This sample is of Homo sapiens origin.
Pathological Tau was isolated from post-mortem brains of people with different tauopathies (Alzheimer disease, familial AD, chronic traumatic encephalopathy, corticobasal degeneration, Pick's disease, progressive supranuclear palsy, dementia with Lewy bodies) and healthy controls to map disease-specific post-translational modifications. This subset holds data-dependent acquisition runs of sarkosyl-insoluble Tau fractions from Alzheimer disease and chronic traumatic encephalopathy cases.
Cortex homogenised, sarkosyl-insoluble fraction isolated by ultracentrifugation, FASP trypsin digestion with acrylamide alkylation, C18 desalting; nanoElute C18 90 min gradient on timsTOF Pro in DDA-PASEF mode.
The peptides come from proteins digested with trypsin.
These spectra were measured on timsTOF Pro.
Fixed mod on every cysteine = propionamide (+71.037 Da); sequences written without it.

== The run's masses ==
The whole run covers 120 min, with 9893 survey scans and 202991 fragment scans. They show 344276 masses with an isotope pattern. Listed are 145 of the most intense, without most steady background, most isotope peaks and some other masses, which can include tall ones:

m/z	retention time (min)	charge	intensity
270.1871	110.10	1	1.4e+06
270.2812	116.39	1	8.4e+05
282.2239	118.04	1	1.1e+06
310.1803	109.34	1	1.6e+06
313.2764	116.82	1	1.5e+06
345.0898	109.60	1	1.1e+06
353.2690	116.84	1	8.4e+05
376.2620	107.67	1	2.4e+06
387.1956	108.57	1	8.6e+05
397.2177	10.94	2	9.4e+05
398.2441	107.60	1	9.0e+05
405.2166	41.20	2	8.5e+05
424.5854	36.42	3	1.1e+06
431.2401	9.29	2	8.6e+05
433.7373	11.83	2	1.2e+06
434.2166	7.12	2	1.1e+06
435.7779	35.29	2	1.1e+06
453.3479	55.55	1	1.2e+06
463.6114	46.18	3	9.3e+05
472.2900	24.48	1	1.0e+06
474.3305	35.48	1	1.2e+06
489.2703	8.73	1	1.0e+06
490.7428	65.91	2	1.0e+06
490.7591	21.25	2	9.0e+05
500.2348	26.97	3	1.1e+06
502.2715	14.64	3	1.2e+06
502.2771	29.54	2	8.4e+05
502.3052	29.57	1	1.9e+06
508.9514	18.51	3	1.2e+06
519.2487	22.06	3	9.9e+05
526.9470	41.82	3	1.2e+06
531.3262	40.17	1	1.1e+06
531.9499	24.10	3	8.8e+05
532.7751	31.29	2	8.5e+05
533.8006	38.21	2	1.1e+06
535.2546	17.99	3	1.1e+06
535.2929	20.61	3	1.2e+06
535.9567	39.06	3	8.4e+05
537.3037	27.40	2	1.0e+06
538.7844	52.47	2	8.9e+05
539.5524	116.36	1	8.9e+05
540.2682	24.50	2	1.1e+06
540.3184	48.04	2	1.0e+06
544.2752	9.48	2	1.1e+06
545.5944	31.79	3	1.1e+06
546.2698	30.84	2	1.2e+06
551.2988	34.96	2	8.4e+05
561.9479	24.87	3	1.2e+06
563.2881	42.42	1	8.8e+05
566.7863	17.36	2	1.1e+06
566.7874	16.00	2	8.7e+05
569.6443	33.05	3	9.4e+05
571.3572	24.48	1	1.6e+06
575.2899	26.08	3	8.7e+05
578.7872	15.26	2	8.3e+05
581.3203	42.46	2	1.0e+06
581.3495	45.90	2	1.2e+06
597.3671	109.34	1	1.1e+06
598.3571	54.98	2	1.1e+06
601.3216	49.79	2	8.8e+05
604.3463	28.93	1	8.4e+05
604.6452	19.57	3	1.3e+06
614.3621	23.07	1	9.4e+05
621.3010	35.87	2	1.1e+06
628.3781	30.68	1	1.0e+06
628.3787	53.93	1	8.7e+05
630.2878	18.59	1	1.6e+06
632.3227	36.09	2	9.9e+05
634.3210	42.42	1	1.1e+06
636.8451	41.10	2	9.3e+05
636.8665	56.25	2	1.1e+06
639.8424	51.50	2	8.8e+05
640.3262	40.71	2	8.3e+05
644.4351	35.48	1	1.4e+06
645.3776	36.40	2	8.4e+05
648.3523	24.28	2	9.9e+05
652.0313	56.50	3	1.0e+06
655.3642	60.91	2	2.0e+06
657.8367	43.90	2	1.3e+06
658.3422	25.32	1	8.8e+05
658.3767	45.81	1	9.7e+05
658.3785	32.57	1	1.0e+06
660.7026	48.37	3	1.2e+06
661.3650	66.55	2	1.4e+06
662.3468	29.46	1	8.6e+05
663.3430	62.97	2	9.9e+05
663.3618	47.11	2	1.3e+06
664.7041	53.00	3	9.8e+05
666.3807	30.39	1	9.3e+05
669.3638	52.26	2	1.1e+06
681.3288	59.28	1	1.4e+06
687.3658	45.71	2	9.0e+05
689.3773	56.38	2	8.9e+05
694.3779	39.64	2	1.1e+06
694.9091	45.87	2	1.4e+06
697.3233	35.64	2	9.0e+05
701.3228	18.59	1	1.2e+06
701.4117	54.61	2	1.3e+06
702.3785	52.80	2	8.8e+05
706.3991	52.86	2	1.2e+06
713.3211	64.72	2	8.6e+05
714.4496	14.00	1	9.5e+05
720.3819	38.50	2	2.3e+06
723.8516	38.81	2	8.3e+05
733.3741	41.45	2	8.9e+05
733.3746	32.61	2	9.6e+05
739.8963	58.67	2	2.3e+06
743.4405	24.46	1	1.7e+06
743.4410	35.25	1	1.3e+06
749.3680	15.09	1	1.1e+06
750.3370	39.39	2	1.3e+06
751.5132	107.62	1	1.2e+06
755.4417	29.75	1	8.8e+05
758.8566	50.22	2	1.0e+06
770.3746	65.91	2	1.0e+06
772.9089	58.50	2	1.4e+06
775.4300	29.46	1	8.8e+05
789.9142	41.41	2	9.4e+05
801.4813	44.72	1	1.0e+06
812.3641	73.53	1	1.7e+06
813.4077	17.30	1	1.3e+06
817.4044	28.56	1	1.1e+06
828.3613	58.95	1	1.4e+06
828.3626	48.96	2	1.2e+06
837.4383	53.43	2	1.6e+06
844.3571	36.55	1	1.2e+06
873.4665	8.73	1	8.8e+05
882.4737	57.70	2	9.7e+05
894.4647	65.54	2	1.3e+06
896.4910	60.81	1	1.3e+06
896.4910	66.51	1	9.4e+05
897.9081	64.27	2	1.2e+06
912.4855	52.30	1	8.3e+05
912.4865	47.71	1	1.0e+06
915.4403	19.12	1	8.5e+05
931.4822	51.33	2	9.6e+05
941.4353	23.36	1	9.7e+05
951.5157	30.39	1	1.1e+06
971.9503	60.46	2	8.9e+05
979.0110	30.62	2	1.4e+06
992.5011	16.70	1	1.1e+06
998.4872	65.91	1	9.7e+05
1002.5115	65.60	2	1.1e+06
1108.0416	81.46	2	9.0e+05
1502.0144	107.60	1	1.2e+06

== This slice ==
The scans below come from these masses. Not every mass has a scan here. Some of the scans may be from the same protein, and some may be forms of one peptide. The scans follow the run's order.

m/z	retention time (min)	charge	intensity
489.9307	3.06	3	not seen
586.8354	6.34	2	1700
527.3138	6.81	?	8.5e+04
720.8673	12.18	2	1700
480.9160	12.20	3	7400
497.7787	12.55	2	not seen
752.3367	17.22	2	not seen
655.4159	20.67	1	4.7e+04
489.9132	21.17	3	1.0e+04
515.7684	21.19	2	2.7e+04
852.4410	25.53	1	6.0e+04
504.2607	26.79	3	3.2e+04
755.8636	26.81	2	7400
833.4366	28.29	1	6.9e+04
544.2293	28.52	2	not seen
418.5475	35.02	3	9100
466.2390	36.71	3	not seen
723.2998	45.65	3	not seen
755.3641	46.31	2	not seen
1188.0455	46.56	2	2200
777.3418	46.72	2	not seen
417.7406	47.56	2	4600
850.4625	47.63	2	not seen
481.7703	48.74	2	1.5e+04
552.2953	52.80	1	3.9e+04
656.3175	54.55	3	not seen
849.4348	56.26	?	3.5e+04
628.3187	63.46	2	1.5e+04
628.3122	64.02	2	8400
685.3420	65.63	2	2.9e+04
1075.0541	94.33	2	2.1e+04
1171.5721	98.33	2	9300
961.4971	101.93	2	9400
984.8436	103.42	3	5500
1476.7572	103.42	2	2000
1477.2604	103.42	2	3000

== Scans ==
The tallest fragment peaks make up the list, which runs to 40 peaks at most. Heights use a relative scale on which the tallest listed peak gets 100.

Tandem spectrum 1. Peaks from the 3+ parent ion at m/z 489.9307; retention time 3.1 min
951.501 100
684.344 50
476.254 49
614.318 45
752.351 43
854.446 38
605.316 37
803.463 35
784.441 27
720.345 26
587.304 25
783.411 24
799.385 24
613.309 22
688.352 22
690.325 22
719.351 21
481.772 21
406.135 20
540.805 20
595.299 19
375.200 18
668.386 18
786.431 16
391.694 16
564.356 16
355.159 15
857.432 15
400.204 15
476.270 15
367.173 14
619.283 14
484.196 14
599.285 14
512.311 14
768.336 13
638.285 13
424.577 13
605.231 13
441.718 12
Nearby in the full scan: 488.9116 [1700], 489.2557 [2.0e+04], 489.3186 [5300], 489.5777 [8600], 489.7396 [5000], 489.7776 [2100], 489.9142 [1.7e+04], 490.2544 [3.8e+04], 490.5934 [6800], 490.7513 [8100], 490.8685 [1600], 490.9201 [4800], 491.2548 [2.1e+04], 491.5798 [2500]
Leading candidate: YQPKPAVAHTAER
How sure: confident, 99%
Peak annotations: y3 at 375.200, y4 at 476.254, y5 at 613.309, y6 at 684.344, y7 at 783.411, y8 at 854.446, y9 at 951.501, b5 at 614.318, b7 at 784.441, y5-18 at 595.299

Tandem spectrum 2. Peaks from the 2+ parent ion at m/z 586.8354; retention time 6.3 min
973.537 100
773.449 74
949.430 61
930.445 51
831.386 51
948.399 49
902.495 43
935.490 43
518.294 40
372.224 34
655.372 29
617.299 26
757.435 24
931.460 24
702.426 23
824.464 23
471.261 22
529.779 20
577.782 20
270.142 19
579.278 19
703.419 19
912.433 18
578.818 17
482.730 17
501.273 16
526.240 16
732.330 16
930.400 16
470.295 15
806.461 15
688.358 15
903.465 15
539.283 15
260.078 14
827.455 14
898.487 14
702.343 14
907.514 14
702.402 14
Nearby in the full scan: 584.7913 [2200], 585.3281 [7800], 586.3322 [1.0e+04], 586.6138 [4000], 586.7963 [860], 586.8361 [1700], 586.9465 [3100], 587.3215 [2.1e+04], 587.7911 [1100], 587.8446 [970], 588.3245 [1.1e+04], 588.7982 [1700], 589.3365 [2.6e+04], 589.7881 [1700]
Leading candidate: AKAEAALTAAQK
How sure: confident, 99%
Peak annotations: y5 at 518.294, y7 at 702.426, y8 at 773.449, y9 at 902.495, y10 at 973.537, b5 at 471.261, b7 at 655.372, b9 at 827.455, b10 at 898.487, y5-17 at 501.273

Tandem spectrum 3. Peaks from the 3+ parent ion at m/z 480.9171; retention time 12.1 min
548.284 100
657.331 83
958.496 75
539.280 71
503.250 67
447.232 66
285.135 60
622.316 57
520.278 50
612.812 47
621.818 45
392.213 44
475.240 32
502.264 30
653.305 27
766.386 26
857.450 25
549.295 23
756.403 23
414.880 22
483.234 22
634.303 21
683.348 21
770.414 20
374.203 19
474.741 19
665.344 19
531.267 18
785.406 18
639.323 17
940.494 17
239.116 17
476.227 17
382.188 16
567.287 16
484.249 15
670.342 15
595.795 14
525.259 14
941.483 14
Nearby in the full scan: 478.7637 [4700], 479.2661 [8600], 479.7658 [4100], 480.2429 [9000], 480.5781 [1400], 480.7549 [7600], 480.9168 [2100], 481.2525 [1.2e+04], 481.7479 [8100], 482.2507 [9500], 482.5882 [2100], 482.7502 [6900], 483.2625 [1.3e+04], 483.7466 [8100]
Leading candidate: TPFHTSLHQGTSK
How sure: confident, 99%
Peak annotations: y4 at 392.213, y5 at 520.278, y6 at 657.331, y7 at 770.414, y8 at 857.450, y9 at 958.496, y10^2 at 548.284, y11^2 at 621.818, y11^3 at 414.880, y12^2 at 670.342, y12^3 at 447.232, b4 at 483.234, b9^2 at 525.259, y4-18 at 374.203, y5-18 at 502.264, y5-17 at 503.250, y6-18 at 639.323, y9-18 at 940.494, y9-17 at 941.483, y10-18^2 at 539.280, y11-18^2 at 612.812, b6-18 at 653.305, b7-18 at 766.386, b11-17^2 at 595.795, precursor-17^3 at 475.240, internal-HT at 239.116, internal-FH at 285.135, internal-PFH at 382.188, internal-PFHTSL at 683.348, y11^2 iso1 at 622.316

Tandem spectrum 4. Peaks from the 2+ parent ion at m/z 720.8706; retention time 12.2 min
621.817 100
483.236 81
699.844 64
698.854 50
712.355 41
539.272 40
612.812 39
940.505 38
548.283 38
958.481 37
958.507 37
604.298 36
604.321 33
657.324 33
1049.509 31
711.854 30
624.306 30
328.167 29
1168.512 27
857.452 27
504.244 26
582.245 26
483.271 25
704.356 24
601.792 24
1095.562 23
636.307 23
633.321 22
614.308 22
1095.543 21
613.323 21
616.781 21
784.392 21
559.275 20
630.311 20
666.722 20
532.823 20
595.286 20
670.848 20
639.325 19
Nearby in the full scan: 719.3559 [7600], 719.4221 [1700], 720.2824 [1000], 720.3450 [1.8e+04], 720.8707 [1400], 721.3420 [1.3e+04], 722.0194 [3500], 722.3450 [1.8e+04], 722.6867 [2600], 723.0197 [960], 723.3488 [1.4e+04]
Same neutral mass as scan 3, in a different charge state and at about the same time. Shared peaks include that scan's b4, y6, y8, y9, y10^2 and y11^2.
Leading candidate: TPFHTSLHQGTSK
How sure: confident, 99%
Peak annotations: y6 at 657.324, y8 at 857.452, y9 at 958.507, y10 at 1095.562, y10^2 at 548.283, y11^2 at 621.817, b4 at 483.236, b7 at 784.392, b9 at 1049.509, b11^2 at 604.298, y6-18 at 639.325, y10-18^2 at 539.272, y11-18^2 at 612.812, b3-18 at 328.167, b11-18^2 at 595.286, precursor-18^2 at 711.854, precursor-17^2 at 712.355

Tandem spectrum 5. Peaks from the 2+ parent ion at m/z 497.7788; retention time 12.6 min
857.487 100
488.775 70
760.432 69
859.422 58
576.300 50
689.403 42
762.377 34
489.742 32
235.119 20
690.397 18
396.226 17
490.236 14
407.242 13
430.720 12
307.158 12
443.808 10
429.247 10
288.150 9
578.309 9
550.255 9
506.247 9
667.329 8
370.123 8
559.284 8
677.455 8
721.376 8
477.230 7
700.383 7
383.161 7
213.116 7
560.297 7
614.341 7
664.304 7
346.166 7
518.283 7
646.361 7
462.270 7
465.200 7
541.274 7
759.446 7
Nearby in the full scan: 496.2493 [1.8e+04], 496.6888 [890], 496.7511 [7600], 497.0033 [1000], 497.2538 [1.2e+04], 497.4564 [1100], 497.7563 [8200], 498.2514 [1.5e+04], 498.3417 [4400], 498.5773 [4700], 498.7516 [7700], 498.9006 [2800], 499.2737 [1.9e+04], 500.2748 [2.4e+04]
Leading candidate: HPALNVSTR
How sure: confident, 99%
Peak annotations: y4 at 462.270, y5 at 576.300, y6 at 689.403, y7 at 760.432, y8 at 857.487, y8^2 at 429.247, b2 at 235.119, y3-17 at 346.166, y5-17 at 559.284, b3-18 at 288.150, b6-18 at 614.341, precursor-18^2 at 488.775, internal-PALN at 396.226

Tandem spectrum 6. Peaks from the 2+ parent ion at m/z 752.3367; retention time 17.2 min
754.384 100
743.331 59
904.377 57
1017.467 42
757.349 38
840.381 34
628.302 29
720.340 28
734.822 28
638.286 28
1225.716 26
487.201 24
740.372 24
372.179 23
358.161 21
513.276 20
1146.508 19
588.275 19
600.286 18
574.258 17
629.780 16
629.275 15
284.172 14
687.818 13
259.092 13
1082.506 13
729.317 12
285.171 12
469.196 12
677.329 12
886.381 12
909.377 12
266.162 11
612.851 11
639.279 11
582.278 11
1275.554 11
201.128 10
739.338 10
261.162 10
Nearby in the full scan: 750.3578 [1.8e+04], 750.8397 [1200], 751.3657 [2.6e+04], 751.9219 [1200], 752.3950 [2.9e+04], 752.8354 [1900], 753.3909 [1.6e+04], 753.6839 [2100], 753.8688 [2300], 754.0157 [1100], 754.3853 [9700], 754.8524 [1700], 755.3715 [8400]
Leading candidate: EVEELM[Oxidation]EDTQHK
How sure: confident, 99%
Peak annotations: y2 at 284.172, y4 at 513.276, y5 at 628.302, y6 at 757.349, y7 at 904.377, y8 at 1017.467, y9 at 1146.508, y10 at 1275.554, y10^2 at 638.286, y11^2 at 687.818, b3 at 358.161, b4 at 487.201, b5 at 600.286, y2-18 at 266.162, y6-18 at 739.338, y7-64 at 840.381, y7-18 at 886.381, y9-64 at 1082.506, y10-18^2 at 629.275, b4-18 at 469.196, b5-18 at 582.278, b6-18 at 729.317, precursor-64^2 at 720.340, precursor-18^2 at 743.331, internal-EE at 259.092, internal-EEL at 372.179, y10-18^2 iso1 at 629.780

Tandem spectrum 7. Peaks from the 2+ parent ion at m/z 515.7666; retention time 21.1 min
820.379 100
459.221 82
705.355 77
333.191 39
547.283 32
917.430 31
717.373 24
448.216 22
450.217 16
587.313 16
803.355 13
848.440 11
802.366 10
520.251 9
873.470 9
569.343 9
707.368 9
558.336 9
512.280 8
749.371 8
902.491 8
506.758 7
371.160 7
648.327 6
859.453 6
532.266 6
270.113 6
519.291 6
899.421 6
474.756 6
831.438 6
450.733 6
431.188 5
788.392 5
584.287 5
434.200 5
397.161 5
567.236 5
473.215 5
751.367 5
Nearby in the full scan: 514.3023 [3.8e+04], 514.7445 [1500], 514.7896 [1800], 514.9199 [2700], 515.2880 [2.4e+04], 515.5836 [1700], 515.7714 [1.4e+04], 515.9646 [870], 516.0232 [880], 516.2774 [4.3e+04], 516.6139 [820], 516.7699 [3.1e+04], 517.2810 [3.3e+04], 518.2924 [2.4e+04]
Leading candidate: LPDGTVDGTR
How sure: confident, 99%
Peak annotations: y3 at 333.191, y4 at 448.216, y5 at 547.283, y6 at 648.327, y7 at 705.355, y8 at 820.379, y9 at 917.430, y9^2 at 459.221, y4-17 at 431.188, y8-18 at 802.366, y8-17 at 803.355, y9-18 at 899.421, y9-18^2 at 450.217, precursor-18^2 at 506.758

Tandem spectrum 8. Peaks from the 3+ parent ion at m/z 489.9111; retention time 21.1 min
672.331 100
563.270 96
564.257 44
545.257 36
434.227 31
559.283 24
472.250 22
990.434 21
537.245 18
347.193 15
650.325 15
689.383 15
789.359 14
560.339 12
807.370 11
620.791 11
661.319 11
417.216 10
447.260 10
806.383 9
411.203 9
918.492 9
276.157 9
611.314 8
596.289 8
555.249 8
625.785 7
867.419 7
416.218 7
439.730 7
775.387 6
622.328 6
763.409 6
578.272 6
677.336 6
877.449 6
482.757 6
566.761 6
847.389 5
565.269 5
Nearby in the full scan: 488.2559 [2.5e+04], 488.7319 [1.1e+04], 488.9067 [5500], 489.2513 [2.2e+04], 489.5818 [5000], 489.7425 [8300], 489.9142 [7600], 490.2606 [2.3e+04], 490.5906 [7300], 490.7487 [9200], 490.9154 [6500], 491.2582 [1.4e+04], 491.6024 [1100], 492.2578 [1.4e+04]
Leading candidate: NIIHGSDS[Dehydrated]VESAEK
How sure: tentative, 40%
Competing matches: NIIHGSD[Dehydrated]SVESAEK [tentative, 40%]; NIIHGS[Dehydrated]DSVESAEK [doubtful, 10%]
Localization is not certain.
Peak annotations (first sequence): y2 at 276.157, y3 at 347.193, y4 at 434.227, y5 at 563.270, y10 at 990.434, y11^2 at 564.257, y12^2 at 620.791, y13^2 at 677.336, b6 at 622.328, b8 at 806.383, y4-18 at 416.218, y5-18 at 545.257, y11-18^2 at 555.249, b8-17 at 789.359

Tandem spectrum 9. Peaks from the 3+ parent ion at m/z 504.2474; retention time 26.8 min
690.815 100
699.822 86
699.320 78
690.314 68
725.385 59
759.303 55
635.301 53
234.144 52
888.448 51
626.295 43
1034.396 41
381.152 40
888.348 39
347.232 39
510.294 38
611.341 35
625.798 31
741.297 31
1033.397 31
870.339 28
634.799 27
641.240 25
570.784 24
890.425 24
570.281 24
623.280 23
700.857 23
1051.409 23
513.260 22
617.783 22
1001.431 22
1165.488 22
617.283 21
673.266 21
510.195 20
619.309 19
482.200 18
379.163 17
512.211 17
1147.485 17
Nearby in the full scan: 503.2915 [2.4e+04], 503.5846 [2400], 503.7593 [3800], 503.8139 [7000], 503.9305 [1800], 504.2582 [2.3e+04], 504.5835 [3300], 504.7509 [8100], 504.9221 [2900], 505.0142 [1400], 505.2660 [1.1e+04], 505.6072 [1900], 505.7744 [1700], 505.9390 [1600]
Leading candidate: LEENHYNTYISK
How sure: confident, 99%
Peak annotations: y2 at 234.144, y3 at 347.232, y4 at 510.294, y5 at 611.341, y6 at 725.385, y7 at 888.448, y8^2 at 513.260, y9^2 at 570.281, y10^2 at 634.799, y11^2 at 699.320, b5 at 623.280, b8 at 1001.431, y10-18^2 at 625.798, y10-17^2 at 626.295, y11-18^2 at 690.314, y11-17^2 at 690.815, b9-17 at 1147.485, internal-YNT at 379.163, internal-ENH at 381.152, internal-EENH at 510.195, y9^2 iso1 at 570.784, y11^2 iso1 at 699.822

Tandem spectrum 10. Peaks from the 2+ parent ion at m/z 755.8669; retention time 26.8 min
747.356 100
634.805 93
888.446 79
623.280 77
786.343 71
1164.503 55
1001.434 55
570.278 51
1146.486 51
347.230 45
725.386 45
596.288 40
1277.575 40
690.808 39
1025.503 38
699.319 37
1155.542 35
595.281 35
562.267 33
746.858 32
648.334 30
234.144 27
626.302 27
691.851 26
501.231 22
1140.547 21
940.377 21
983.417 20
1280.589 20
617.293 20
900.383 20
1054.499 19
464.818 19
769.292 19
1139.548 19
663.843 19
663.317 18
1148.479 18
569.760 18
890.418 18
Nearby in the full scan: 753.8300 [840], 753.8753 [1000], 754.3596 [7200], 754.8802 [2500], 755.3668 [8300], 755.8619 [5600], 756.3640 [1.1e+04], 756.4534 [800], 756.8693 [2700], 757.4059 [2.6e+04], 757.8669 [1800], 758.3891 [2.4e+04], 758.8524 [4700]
The same neutral mass as scan 9, in a different charge state and at about the same time. Recurring here: scan 9's b8, y2, y3, y6, y7, y9^2, y10^2 and y11^2.
Leading candidate: LEENHYNTYISK
How sure: confident, 99%
Peak annotations: y2 at 234.144, y3 at 347.230, y6 at 725.386, y7 at 888.446, y8 at 1025.503, y9 at 1139.548, y9^2 at 570.278, y10^2 at 634.805, y11^2 at 699.319, b5 at 623.280, b6 at 786.343, b7 at 900.383, b8 at 1001.434, b9 at 1164.503, b10 at 1277.575, y11-17^2 at 690.808, b8-18 at 983.417, b9-18 at 1146.486, a5 at 595.281, precursor-18^2 at 746.858, precursor-17^2 at 747.356, y9 iso1 at 1140.547

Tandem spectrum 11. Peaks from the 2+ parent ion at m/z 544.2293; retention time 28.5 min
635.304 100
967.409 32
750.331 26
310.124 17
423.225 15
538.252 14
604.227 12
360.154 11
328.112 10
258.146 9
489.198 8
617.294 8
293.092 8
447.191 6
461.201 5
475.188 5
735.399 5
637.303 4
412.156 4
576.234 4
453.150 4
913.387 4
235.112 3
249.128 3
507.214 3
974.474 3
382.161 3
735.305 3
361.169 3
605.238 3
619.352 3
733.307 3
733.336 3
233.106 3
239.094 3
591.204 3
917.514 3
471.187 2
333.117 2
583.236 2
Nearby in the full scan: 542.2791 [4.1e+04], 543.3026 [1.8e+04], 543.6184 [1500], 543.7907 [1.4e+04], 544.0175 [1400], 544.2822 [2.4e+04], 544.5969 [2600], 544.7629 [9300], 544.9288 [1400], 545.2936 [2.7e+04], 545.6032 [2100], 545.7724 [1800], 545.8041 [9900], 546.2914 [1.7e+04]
Leading candidate: CYDPDFEK
How sure: confident, 99%
Peak annotations: y3 at 423.225, y4 at 538.252, y5 at 635.304, y6 at 750.331, y7 at 913.387, y2-18 at 258.146, y5-18 at 617.294, y6-17 at 733.307, a2 at 310.124, internal-DPD at 328.112, internal-PDF at 360.154, internal-PDFE at 489.198

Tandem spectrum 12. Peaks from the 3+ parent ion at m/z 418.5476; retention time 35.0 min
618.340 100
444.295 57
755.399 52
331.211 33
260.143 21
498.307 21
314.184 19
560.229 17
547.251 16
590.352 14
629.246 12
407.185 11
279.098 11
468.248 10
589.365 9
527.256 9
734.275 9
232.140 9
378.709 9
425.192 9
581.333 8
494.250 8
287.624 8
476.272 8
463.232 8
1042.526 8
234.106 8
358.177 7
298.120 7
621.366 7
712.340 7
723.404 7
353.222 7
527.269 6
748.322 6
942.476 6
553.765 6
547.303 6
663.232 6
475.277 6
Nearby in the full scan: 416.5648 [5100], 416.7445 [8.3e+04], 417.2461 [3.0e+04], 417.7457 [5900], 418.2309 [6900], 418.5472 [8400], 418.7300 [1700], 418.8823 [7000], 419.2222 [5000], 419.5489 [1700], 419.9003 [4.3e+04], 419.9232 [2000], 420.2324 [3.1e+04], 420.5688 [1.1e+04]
Leading candidate: NPTWHCIVGR
How sure: confident, 99%
Peak annotations: y2 at 232.140, y3 at 331.211, y4 at 444.295, y5 at 618.340, y6 at 755.399, y8 at 1042.526, y3-17 at 314.184, internal-TWH-18 at 407.185, internal-TWH at 425.192

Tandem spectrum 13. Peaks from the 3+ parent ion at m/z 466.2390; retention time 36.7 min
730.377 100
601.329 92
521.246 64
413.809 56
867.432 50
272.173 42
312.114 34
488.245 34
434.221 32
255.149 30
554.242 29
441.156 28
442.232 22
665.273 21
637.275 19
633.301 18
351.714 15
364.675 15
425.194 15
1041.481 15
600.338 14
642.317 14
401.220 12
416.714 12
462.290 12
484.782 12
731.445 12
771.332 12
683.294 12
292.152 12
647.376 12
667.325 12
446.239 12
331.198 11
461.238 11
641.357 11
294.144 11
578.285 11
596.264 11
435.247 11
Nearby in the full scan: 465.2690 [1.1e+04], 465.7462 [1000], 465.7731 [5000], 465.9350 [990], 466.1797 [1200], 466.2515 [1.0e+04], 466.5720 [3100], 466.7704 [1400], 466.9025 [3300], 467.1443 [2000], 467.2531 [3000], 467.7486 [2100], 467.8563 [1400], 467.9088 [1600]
Leading candidate: LEICHEISEPR
How sure: confident, 99%
Peak annotations: y2 at 272.173, y3 at 401.220, y4 at 488.245, y5 at 601.329, y6 at 730.377, y7 at 867.432, y7^2 at 434.221, y8 at 1041.481, y8^2 at 521.246, y10^2 at 642.317, b5 at 667.325, y2-17 at 255.149, y10-18^2 at 633.301, internal-CH at 312.114, internal-CHE at 441.156, internal-EICH at 554.242

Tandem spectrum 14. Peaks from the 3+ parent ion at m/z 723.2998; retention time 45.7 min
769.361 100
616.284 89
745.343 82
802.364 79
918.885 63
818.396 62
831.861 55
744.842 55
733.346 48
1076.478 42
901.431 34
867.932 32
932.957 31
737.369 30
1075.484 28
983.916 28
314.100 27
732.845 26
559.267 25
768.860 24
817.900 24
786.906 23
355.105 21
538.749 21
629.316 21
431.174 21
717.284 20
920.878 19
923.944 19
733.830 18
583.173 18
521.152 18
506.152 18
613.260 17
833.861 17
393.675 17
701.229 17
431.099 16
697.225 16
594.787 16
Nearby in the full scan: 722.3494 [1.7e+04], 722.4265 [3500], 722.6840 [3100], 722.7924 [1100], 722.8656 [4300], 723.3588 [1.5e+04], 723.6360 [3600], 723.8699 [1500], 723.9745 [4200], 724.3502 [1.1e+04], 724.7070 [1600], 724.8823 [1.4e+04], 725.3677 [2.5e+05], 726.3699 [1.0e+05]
Leading candidate: DSECCGDQLCVWGHCTK
How sure: confident, 99%
Peak annotations: y4 at 559.267, y5 at 616.284, y6 at 802.364, y7 at 901.431, y8 at 1075.484, y9^2 at 594.787, y12^2 at 744.842, y13^2 at 831.861, y14^2 at 918.885, b4 at 506.152, b3-18 at 314.100, precursor-18^3 at 717.284, y12^2 iso1 at 745.343

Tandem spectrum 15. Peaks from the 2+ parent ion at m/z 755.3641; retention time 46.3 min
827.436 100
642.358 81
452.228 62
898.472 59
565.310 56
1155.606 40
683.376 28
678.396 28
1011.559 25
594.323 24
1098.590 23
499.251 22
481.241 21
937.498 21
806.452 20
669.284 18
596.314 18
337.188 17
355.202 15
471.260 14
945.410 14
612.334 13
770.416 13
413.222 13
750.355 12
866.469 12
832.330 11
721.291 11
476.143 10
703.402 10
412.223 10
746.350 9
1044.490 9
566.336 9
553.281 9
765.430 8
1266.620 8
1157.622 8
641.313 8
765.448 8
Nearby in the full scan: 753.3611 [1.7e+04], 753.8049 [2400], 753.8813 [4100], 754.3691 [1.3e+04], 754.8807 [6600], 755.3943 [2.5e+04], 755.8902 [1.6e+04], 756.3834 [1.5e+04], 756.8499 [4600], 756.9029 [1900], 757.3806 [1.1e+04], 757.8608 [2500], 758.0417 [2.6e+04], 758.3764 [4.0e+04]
Leading candidate: IQHSSALSSCYSR
How sure: tentative, 60%
Peak annotations: y9 at 1044.490, b5 at 553.281, precursor-18^2 at 746.350

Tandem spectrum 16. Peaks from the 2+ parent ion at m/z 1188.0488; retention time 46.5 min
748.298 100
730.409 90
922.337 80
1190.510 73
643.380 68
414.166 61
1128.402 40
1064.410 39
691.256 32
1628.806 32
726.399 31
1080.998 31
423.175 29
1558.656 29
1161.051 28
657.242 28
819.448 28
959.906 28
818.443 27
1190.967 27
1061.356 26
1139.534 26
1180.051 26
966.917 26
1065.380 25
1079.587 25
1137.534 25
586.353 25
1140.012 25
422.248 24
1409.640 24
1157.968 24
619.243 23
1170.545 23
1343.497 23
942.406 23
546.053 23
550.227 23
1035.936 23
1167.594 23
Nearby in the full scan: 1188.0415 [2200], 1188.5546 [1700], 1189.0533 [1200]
Leading candidate: TNCETQCPNPQSLSSGPLTQK
How sure: fairly confident, 90%
Peak annotations: y5 at 586.353, y6 at 643.380, y7 at 730.409, y20^2 at 1137.534, b6 at 748.298, b7 at 922.337, b13 at 1558.656

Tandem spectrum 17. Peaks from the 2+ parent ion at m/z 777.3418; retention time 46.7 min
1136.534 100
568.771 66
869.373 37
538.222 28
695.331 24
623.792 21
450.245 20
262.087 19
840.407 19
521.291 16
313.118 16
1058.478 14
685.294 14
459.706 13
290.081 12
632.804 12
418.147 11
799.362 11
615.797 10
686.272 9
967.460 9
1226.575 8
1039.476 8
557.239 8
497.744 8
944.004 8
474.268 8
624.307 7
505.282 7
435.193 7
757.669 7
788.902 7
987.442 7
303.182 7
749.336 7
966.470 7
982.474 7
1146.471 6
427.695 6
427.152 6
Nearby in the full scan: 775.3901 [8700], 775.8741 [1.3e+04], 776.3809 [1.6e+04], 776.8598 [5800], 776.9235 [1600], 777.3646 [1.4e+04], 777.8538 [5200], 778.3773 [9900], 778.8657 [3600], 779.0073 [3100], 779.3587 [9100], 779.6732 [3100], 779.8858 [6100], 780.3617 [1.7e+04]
Leading candidate: DCQPGLCCAFQR
How sure: confident, 99%
Peak annotations: y2 at 303.182, y3 at 450.245, y4 at 521.291, y5 at 695.331, y6 at 869.373, y6^2 at 435.193, y7 at 982.474, y8 at 1039.476, y9 at 1136.534, y9^2 at 568.771, y10^2 at 632.804, b2 at 290.081, b3 at 418.147, b6 at 685.294, a2 at 262.087

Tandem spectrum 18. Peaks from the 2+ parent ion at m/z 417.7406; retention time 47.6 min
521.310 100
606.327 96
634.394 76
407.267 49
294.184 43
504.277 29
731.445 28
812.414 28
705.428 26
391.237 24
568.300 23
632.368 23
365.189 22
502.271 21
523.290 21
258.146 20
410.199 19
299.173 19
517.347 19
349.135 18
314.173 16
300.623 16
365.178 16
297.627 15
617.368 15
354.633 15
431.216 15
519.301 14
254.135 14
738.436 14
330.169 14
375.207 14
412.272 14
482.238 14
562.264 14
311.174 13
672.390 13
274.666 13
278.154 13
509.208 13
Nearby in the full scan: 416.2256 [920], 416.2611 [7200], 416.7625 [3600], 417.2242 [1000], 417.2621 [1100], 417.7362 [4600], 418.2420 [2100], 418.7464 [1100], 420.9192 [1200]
Leading candidate: EALNLFK
How sure: confident, 98%
Peak annotations: y2 at 294.184, y3 at 407.267, y4 at 521.310, y5 at 634.394, y6 at 705.428, b3 at 314.173, y5-17 at 617.368, b5-18 at 523.290, internal-ALN at 299.173

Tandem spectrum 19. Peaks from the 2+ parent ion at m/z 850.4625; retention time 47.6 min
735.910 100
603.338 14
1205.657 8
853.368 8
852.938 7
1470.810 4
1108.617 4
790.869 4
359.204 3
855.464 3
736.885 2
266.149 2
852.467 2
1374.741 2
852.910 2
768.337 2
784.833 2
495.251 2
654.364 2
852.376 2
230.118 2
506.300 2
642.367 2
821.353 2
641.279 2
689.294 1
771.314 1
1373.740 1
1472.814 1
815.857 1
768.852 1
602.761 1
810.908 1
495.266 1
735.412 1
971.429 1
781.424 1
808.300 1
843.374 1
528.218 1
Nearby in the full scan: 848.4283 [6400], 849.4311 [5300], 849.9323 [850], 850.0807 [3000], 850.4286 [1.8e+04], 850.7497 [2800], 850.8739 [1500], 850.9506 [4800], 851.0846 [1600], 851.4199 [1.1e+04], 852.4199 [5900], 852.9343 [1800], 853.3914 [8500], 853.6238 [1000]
Leading candidate: TQPPAPPGVSPQALPSR
How sure: fairly confident, 90%
Peak annotations: y3 at 359.204, y8 at 855.464, y11 at 1108.617, y12 at 1205.657, y12^2 at 603.338, y14 at 1373.740, y15 at 1470.810, y15^2 at 735.910, b2 at 230.118, b5 at 495.251, y6-17 at 654.364, internal-PPA at 266.149, y14 iso1 at 1374.741

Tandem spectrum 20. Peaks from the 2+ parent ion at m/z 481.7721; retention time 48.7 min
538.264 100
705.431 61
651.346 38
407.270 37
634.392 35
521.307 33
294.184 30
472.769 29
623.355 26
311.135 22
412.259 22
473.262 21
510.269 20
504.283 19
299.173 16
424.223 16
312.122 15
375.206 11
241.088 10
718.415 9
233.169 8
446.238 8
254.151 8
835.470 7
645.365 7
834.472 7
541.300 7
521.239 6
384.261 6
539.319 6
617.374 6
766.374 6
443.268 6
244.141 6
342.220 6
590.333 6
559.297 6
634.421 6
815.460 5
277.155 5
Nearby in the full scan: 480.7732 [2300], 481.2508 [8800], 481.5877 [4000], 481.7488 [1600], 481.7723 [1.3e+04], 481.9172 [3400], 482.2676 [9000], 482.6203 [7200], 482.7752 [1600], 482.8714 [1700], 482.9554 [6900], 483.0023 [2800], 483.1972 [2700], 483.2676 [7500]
Relative to scan 18, the neutral mass is about 128.06 Da heavier. Shared peaks include that scan's y2, y3, y4, y5 and y6.
Leading candidate: QEALNLFK
How sure: confident, 99%
Peak annotations: y2 at 294.184, y3 at 407.270, y4 at 521.307, y5 at 634.392, y6 at 705.431, y7 at 834.472, y2-17 at 277.155, y4-17 at 504.283, y5-17 at 617.374, b3-18 at 311.135, b3-17 at 312.122, b4-18 at 424.223, b5-18 at 538.264, b6-18 at 651.346, precursor-18^2 at 472.769, precursor-17^2 at 473.262, internal-ALN at 299.173, internal-NLF at 375.206, internal-ALNL at 412.259, y7 iso1 at 835.470

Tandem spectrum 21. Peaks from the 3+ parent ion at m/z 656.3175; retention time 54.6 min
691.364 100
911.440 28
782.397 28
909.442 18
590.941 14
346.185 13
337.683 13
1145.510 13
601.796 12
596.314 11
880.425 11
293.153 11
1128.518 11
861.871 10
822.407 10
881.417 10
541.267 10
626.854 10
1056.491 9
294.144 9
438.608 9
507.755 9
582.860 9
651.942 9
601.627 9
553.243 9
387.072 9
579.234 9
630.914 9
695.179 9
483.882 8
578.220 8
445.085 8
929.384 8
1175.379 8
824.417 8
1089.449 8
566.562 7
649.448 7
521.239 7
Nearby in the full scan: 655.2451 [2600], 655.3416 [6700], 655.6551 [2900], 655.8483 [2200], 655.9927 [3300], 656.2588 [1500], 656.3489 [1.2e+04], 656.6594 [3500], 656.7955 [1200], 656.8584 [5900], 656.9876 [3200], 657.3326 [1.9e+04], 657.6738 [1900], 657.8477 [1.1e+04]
Leading candidate: FANHVNVEFSMPTTSASK
How sure: fairly confident, 90%
Peak annotations: y7 at 691.364, y7^2 at 346.185, y8 at 822.407, y9 at 909.442, b7 at 782.397, b8 at 911.440, b9-17^2 at 521.239, b10-17 at 1128.518

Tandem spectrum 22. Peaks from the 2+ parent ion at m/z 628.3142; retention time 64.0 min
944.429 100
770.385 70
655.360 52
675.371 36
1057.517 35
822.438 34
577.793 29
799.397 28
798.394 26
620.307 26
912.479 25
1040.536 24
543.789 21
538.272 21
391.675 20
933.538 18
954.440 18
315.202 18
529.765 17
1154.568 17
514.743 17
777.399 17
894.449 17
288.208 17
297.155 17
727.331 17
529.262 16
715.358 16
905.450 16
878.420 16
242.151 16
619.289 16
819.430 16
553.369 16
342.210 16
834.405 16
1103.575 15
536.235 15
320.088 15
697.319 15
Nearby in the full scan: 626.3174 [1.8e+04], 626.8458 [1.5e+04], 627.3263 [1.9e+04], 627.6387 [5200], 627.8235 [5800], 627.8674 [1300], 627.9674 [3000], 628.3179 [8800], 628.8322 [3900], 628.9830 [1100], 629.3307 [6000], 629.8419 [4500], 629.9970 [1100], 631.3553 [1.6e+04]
Leading candidate: TPLCDSFVFR
How sure: confident, 99%
Peak annotations: y5 at 655.360, y6 at 770.385, y7 at 944.429, y8 at 1057.517, y8^2 at 529.262, y9 at 1154.568, y9^2 at 577.793, y8^2 iso1 at 529.765

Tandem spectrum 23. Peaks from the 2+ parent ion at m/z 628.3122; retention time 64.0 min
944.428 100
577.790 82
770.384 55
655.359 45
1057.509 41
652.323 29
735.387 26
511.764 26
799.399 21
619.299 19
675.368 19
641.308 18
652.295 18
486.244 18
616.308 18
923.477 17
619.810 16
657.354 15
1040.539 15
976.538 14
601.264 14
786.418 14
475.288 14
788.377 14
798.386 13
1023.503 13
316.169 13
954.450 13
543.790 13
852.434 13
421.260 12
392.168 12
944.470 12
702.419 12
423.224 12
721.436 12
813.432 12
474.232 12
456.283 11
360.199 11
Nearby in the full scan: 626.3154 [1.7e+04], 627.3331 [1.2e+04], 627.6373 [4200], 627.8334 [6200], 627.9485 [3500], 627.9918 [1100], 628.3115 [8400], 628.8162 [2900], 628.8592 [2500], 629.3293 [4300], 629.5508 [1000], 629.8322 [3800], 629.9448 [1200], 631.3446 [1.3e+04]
The same precursor as scan 22 and at about the same time. The peaks in common include that scan's y5, y6, y7, y8 and y9^2.
Leading candidate: TPLCDSFVFR
How sure: confident, 99%
Peak annotations: y3 at 421.260, y5 at 655.359, y6 at 770.384, y7 at 944.428, y8 at 1057.509, y9^2 at 577.790, b4 at 486.244, b5 at 601.264, precursor-18^2 at 619.299

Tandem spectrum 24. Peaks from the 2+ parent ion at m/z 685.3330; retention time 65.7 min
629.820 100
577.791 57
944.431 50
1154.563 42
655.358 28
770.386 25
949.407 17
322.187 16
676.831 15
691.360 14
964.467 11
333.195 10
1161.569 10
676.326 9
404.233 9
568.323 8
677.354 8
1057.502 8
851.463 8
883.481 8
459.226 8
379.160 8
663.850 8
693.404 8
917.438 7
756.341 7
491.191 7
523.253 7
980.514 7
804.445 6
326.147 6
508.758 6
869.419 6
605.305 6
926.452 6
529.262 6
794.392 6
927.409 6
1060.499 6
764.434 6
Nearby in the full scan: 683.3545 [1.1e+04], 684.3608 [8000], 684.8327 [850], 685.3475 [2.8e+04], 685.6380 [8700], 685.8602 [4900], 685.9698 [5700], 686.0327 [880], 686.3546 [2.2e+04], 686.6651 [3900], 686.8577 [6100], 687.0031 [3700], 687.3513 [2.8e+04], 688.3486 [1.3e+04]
Compared with scan 22, the neutral mass is about 114.04 Da heavier. Shared peaks include that scan's y5, y6, y7, y8, y8^2, y9 and y9^2.
Leading candidate: NTPLCDSFVFR
How sure: confident, 99%
Peak annotations: y2 at 322.187, y4 at 568.323, y5 at 655.358, y6 at 770.386, y7 at 944.431, y8 at 1057.502, y8^2 at 529.262, y9 at 1154.563, y9^2 at 577.791, b8 at 949.407, y3-17 at 404.233, y7-17 at 927.409, precursor-18^2 at 676.326, precursor-17^2 at 676.831

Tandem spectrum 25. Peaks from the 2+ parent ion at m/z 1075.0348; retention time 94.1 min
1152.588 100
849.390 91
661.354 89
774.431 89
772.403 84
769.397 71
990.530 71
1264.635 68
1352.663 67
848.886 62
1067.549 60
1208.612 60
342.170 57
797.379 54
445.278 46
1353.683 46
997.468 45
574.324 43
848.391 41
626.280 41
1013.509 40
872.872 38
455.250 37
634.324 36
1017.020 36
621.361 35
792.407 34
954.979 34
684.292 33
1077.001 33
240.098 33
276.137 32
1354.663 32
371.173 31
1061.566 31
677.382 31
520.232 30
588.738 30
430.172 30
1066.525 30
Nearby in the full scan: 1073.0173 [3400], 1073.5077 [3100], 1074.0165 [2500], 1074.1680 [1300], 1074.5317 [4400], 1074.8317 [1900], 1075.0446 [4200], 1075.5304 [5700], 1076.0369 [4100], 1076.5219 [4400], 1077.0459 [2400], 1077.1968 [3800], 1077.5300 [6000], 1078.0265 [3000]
Leading candidate: SASQYFLEAYNTISEQAVK
How sure: fairly confident, 90%
Peak annotations: y4 at 445.278, y5 at 574.324, y6 at 661.354, y7 at 774.431, y10 at 1152.588, y12 at 1352.663, b6 at 684.292, b7 at 797.379, b9 at 997.468, precursor-17^2 at 1066.525

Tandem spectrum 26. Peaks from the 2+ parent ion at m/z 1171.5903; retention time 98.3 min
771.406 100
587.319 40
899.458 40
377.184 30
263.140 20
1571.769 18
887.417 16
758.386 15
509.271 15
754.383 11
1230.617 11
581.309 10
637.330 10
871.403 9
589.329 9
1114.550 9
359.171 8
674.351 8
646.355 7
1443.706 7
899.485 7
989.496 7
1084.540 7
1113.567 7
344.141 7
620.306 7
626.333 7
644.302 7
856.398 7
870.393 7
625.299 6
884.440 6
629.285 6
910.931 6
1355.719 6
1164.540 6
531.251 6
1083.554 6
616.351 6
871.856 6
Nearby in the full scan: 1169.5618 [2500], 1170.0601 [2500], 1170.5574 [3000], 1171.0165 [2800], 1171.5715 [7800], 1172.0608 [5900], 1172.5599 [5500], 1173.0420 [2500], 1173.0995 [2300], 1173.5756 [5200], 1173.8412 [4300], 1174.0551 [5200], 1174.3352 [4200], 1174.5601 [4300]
Leading candidate: ATNPFLNETLQDVQPSPINPF
How sure: confident, 99%
Peak annotations: y2 at 263.140, y3 at 377.184, y5 at 587.319, y6 at 674.351, y7 at 771.406, y8 at 899.458, y10 at 1113.567, b5 at 531.251, b7 at 758.386, b8 at 887.417, b13 at 1443.706, b14 at 1571.769, y3-18 at 359.171, y7-17 at 754.383, b6-18 at 626.333, b8-17 at 870.393, b10-18 at 1083.554, b10-17 at 1084.540, internal-PSPIN at 509.271

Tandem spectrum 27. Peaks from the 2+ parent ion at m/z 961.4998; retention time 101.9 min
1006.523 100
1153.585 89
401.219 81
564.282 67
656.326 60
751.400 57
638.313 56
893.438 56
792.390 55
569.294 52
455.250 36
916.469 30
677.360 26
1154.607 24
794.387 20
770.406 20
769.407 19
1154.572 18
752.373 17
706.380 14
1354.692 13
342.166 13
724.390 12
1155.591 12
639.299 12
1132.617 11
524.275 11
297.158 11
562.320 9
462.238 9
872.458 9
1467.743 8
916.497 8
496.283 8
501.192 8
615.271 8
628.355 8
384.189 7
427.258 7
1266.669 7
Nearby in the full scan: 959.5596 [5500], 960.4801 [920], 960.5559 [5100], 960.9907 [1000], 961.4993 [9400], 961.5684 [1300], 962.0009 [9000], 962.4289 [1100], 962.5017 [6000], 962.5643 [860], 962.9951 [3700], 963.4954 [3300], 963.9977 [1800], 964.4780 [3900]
Leading candidate: RWEPSLNWKTTVNYK
How sure: tentative, 55%
Competing matches: RWPESLNWKTTVNYK [doubtful, 5%]
These differ by one swap of neighbours.
Peak annotations (first sequence): y9 at 1153.585, y10 at 1266.669, y11^2 at 677.360, b4 at 569.294, b5 at 656.326, b6 at 769.407, b5-18 at 638.313, b5-17 at 639.299, b6-18 at 751.400, b6-17 at 752.373

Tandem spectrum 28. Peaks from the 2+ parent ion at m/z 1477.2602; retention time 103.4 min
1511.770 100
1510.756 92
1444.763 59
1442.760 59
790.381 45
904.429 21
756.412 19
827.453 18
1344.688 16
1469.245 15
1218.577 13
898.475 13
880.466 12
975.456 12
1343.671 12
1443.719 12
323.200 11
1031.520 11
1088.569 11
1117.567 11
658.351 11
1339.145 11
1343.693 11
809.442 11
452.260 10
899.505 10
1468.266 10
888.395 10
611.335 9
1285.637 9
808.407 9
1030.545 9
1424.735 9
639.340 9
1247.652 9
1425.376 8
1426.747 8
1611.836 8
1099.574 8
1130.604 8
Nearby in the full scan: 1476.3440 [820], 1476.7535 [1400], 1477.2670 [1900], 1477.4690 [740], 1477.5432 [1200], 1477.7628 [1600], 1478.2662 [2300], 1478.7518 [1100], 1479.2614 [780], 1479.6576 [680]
Leading candidate: EAIETIVAAMSNLVPPVELANPENQFR picked at isotope +1
How sure: leaning, 75%
Competing matches: EAIETIVAAMSN[Deamidated]LVPPVELANPENQFR [doubtful, 15%]
The 1 Da shift has two readings: isotope or deamidation.
Peak annotations (first sequence): y6 at 790.381, y7 at 904.429, y8 at 975.456, y9 at 1088.569, y13 at 1510.756, b7 at 756.412, b8 at 827.453, b9 at 898.475, b13 at 1343.693, b14 at 1442.760, b6-18 at 639.340, b8-18 at 809.442, b9-18 at 880.466, b14-18 at 1424.735, precursor-17^2 at 1468.266, b13 iso1 at 1344.688, y13 iso1 at 1511.770

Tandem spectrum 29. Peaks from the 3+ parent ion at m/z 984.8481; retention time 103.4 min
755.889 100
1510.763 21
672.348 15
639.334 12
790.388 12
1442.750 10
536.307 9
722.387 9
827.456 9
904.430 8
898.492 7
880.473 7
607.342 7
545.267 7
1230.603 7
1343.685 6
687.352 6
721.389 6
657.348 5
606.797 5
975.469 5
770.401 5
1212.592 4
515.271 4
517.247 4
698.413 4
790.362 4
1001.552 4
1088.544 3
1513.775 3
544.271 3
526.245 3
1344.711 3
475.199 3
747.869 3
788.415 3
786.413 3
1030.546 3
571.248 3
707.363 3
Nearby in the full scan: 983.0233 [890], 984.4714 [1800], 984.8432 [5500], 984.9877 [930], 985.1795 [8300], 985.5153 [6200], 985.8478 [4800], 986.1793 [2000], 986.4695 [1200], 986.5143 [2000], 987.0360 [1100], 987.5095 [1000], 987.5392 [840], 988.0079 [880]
Leading candidate: EAIETIVAAMSNLVPPVELANPENQFR
How sure: fairly confident, 90%
Peak annotations: y6 at 790.388, y7 at 904.430, y8 at 975.469, y9 at 1088.544, y12^2 at 707.363, y13 at 1510.763, y13^2 at 755.889, b5 at 544.271, b6 at 657.348, b8 at 827.456, b9 at 898.492, b12 at 1230.603, b13 at 1343.685, b14 at 1442.750, b6-18 at 639.334, b9-18 at 880.473, b12-18 at 1212.592, internal-PPVEL at 536.307

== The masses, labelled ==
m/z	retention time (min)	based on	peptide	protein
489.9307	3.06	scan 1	YQPKPAVAHTAER	STON2
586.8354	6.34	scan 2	AKAEAALTAAQK	JPH3
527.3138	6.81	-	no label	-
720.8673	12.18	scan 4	TPFHTSLHQGTSK	DMTN
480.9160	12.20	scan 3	TPFHTSLHQGTSK	DMTN
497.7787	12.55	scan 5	HPALNVSTR	PGGT1B
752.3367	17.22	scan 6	EVEELM[Oxidation]EDTQHK	DKK3
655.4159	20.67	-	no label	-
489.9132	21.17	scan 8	NIIHGSDS[Dehydrated]VESAEK (site uncertain)	NME1
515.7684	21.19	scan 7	LPDGTVDGTR	FGF1
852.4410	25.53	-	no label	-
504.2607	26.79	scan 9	LEENHYNTYISK	FGF1
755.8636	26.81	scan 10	LEENHYNTYISK	FGF1
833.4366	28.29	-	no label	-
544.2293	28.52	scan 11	CYDPDFEK	GSTM2 (or a close relative)
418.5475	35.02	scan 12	NPTWHCIVGR	DYNLL1 (or a close relative)
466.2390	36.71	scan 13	LEICHEISEPR	STON2
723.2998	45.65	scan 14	DSECCGDQLCVWGHCTK	DKK3
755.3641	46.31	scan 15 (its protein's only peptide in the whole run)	IQHSSALSSCYSR (uncertain)	RAPGEF1, if the peptide is right (rests on one peptide)
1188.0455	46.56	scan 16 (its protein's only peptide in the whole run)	TNCETQCPNPQSLSSGPLTQK	BAALC (rests on one peptide)
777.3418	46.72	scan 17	DCQPGLCCAFQR	DKK3
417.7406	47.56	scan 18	EALNLFK	GNAS (or a close relative)
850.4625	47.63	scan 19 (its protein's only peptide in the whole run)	TQPPAPPGVSPQALPSR	PRR18 (rests on one peptide)
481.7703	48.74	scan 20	QEALNLFK	GNAS
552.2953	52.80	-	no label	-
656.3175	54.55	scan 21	FANHVNVEFSMPTTSASK	STON2
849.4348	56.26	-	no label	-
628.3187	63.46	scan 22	TPLCDSFVFR	ACSL3
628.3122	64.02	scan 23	TPLCDSFVFR	ACSL3
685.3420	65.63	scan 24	NTPLCDSFVFR	ACSL3
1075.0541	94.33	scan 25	SASQYFLEAYNTISEQAVK	DLGAP1
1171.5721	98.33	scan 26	ATNPFLNETLQDVQPSPINPF	STON2
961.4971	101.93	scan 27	RWEPSLNWKTTVNYK (uncertain)	ODAD2, if the peptide is right
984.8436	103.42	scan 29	EAIETIVAAMSNLVPPVELANPENQFR	GNAS
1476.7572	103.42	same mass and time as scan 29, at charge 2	EAIETIVAAMSNLVPPVELANPENQFR	GNAS
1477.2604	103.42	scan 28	EAIETIVAAMSNLVPPVELANPENQFR picked at isotope +1 (uncertain)	GNAS

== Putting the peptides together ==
- Scans 1, 13, 21 and 26: 4 peptides of Stonin-2 (STON2, Q8WXE9). These scans cover residues 311-331, 476-486, 512-524 and 827-844 of its 905 residues.
- Scans 6, 14 and 17: 3 peptides of Dickkopf-related protein 3 (DKK3, Q9UBP4). These scans cover residues 53-64, 181-197 and 213-224 of its 350 residues.
- Scans 7, 9 and 10: 2 peptides of Fibroblast growth factor 1 (FGF1, P05230). These scans cover residues 41-50 and 104-115 of its 155 residues.
- Scans 18, 20, 28 and 29: 3 peptides of Guanine nucleotide-binding protein G(s) subunit alpha isoforms short (GNAS, P63092). These scans cover residues 101-127 and 267-274 of its 394 residues. 1 of the peptides could also come from a close relative.
- Scans 22, 23 and 24: 2 peptides of Fatty acid CoA ligase Acsl3 (ACSL3, O95573). These scans cover residues 425-435 of its 720 residues.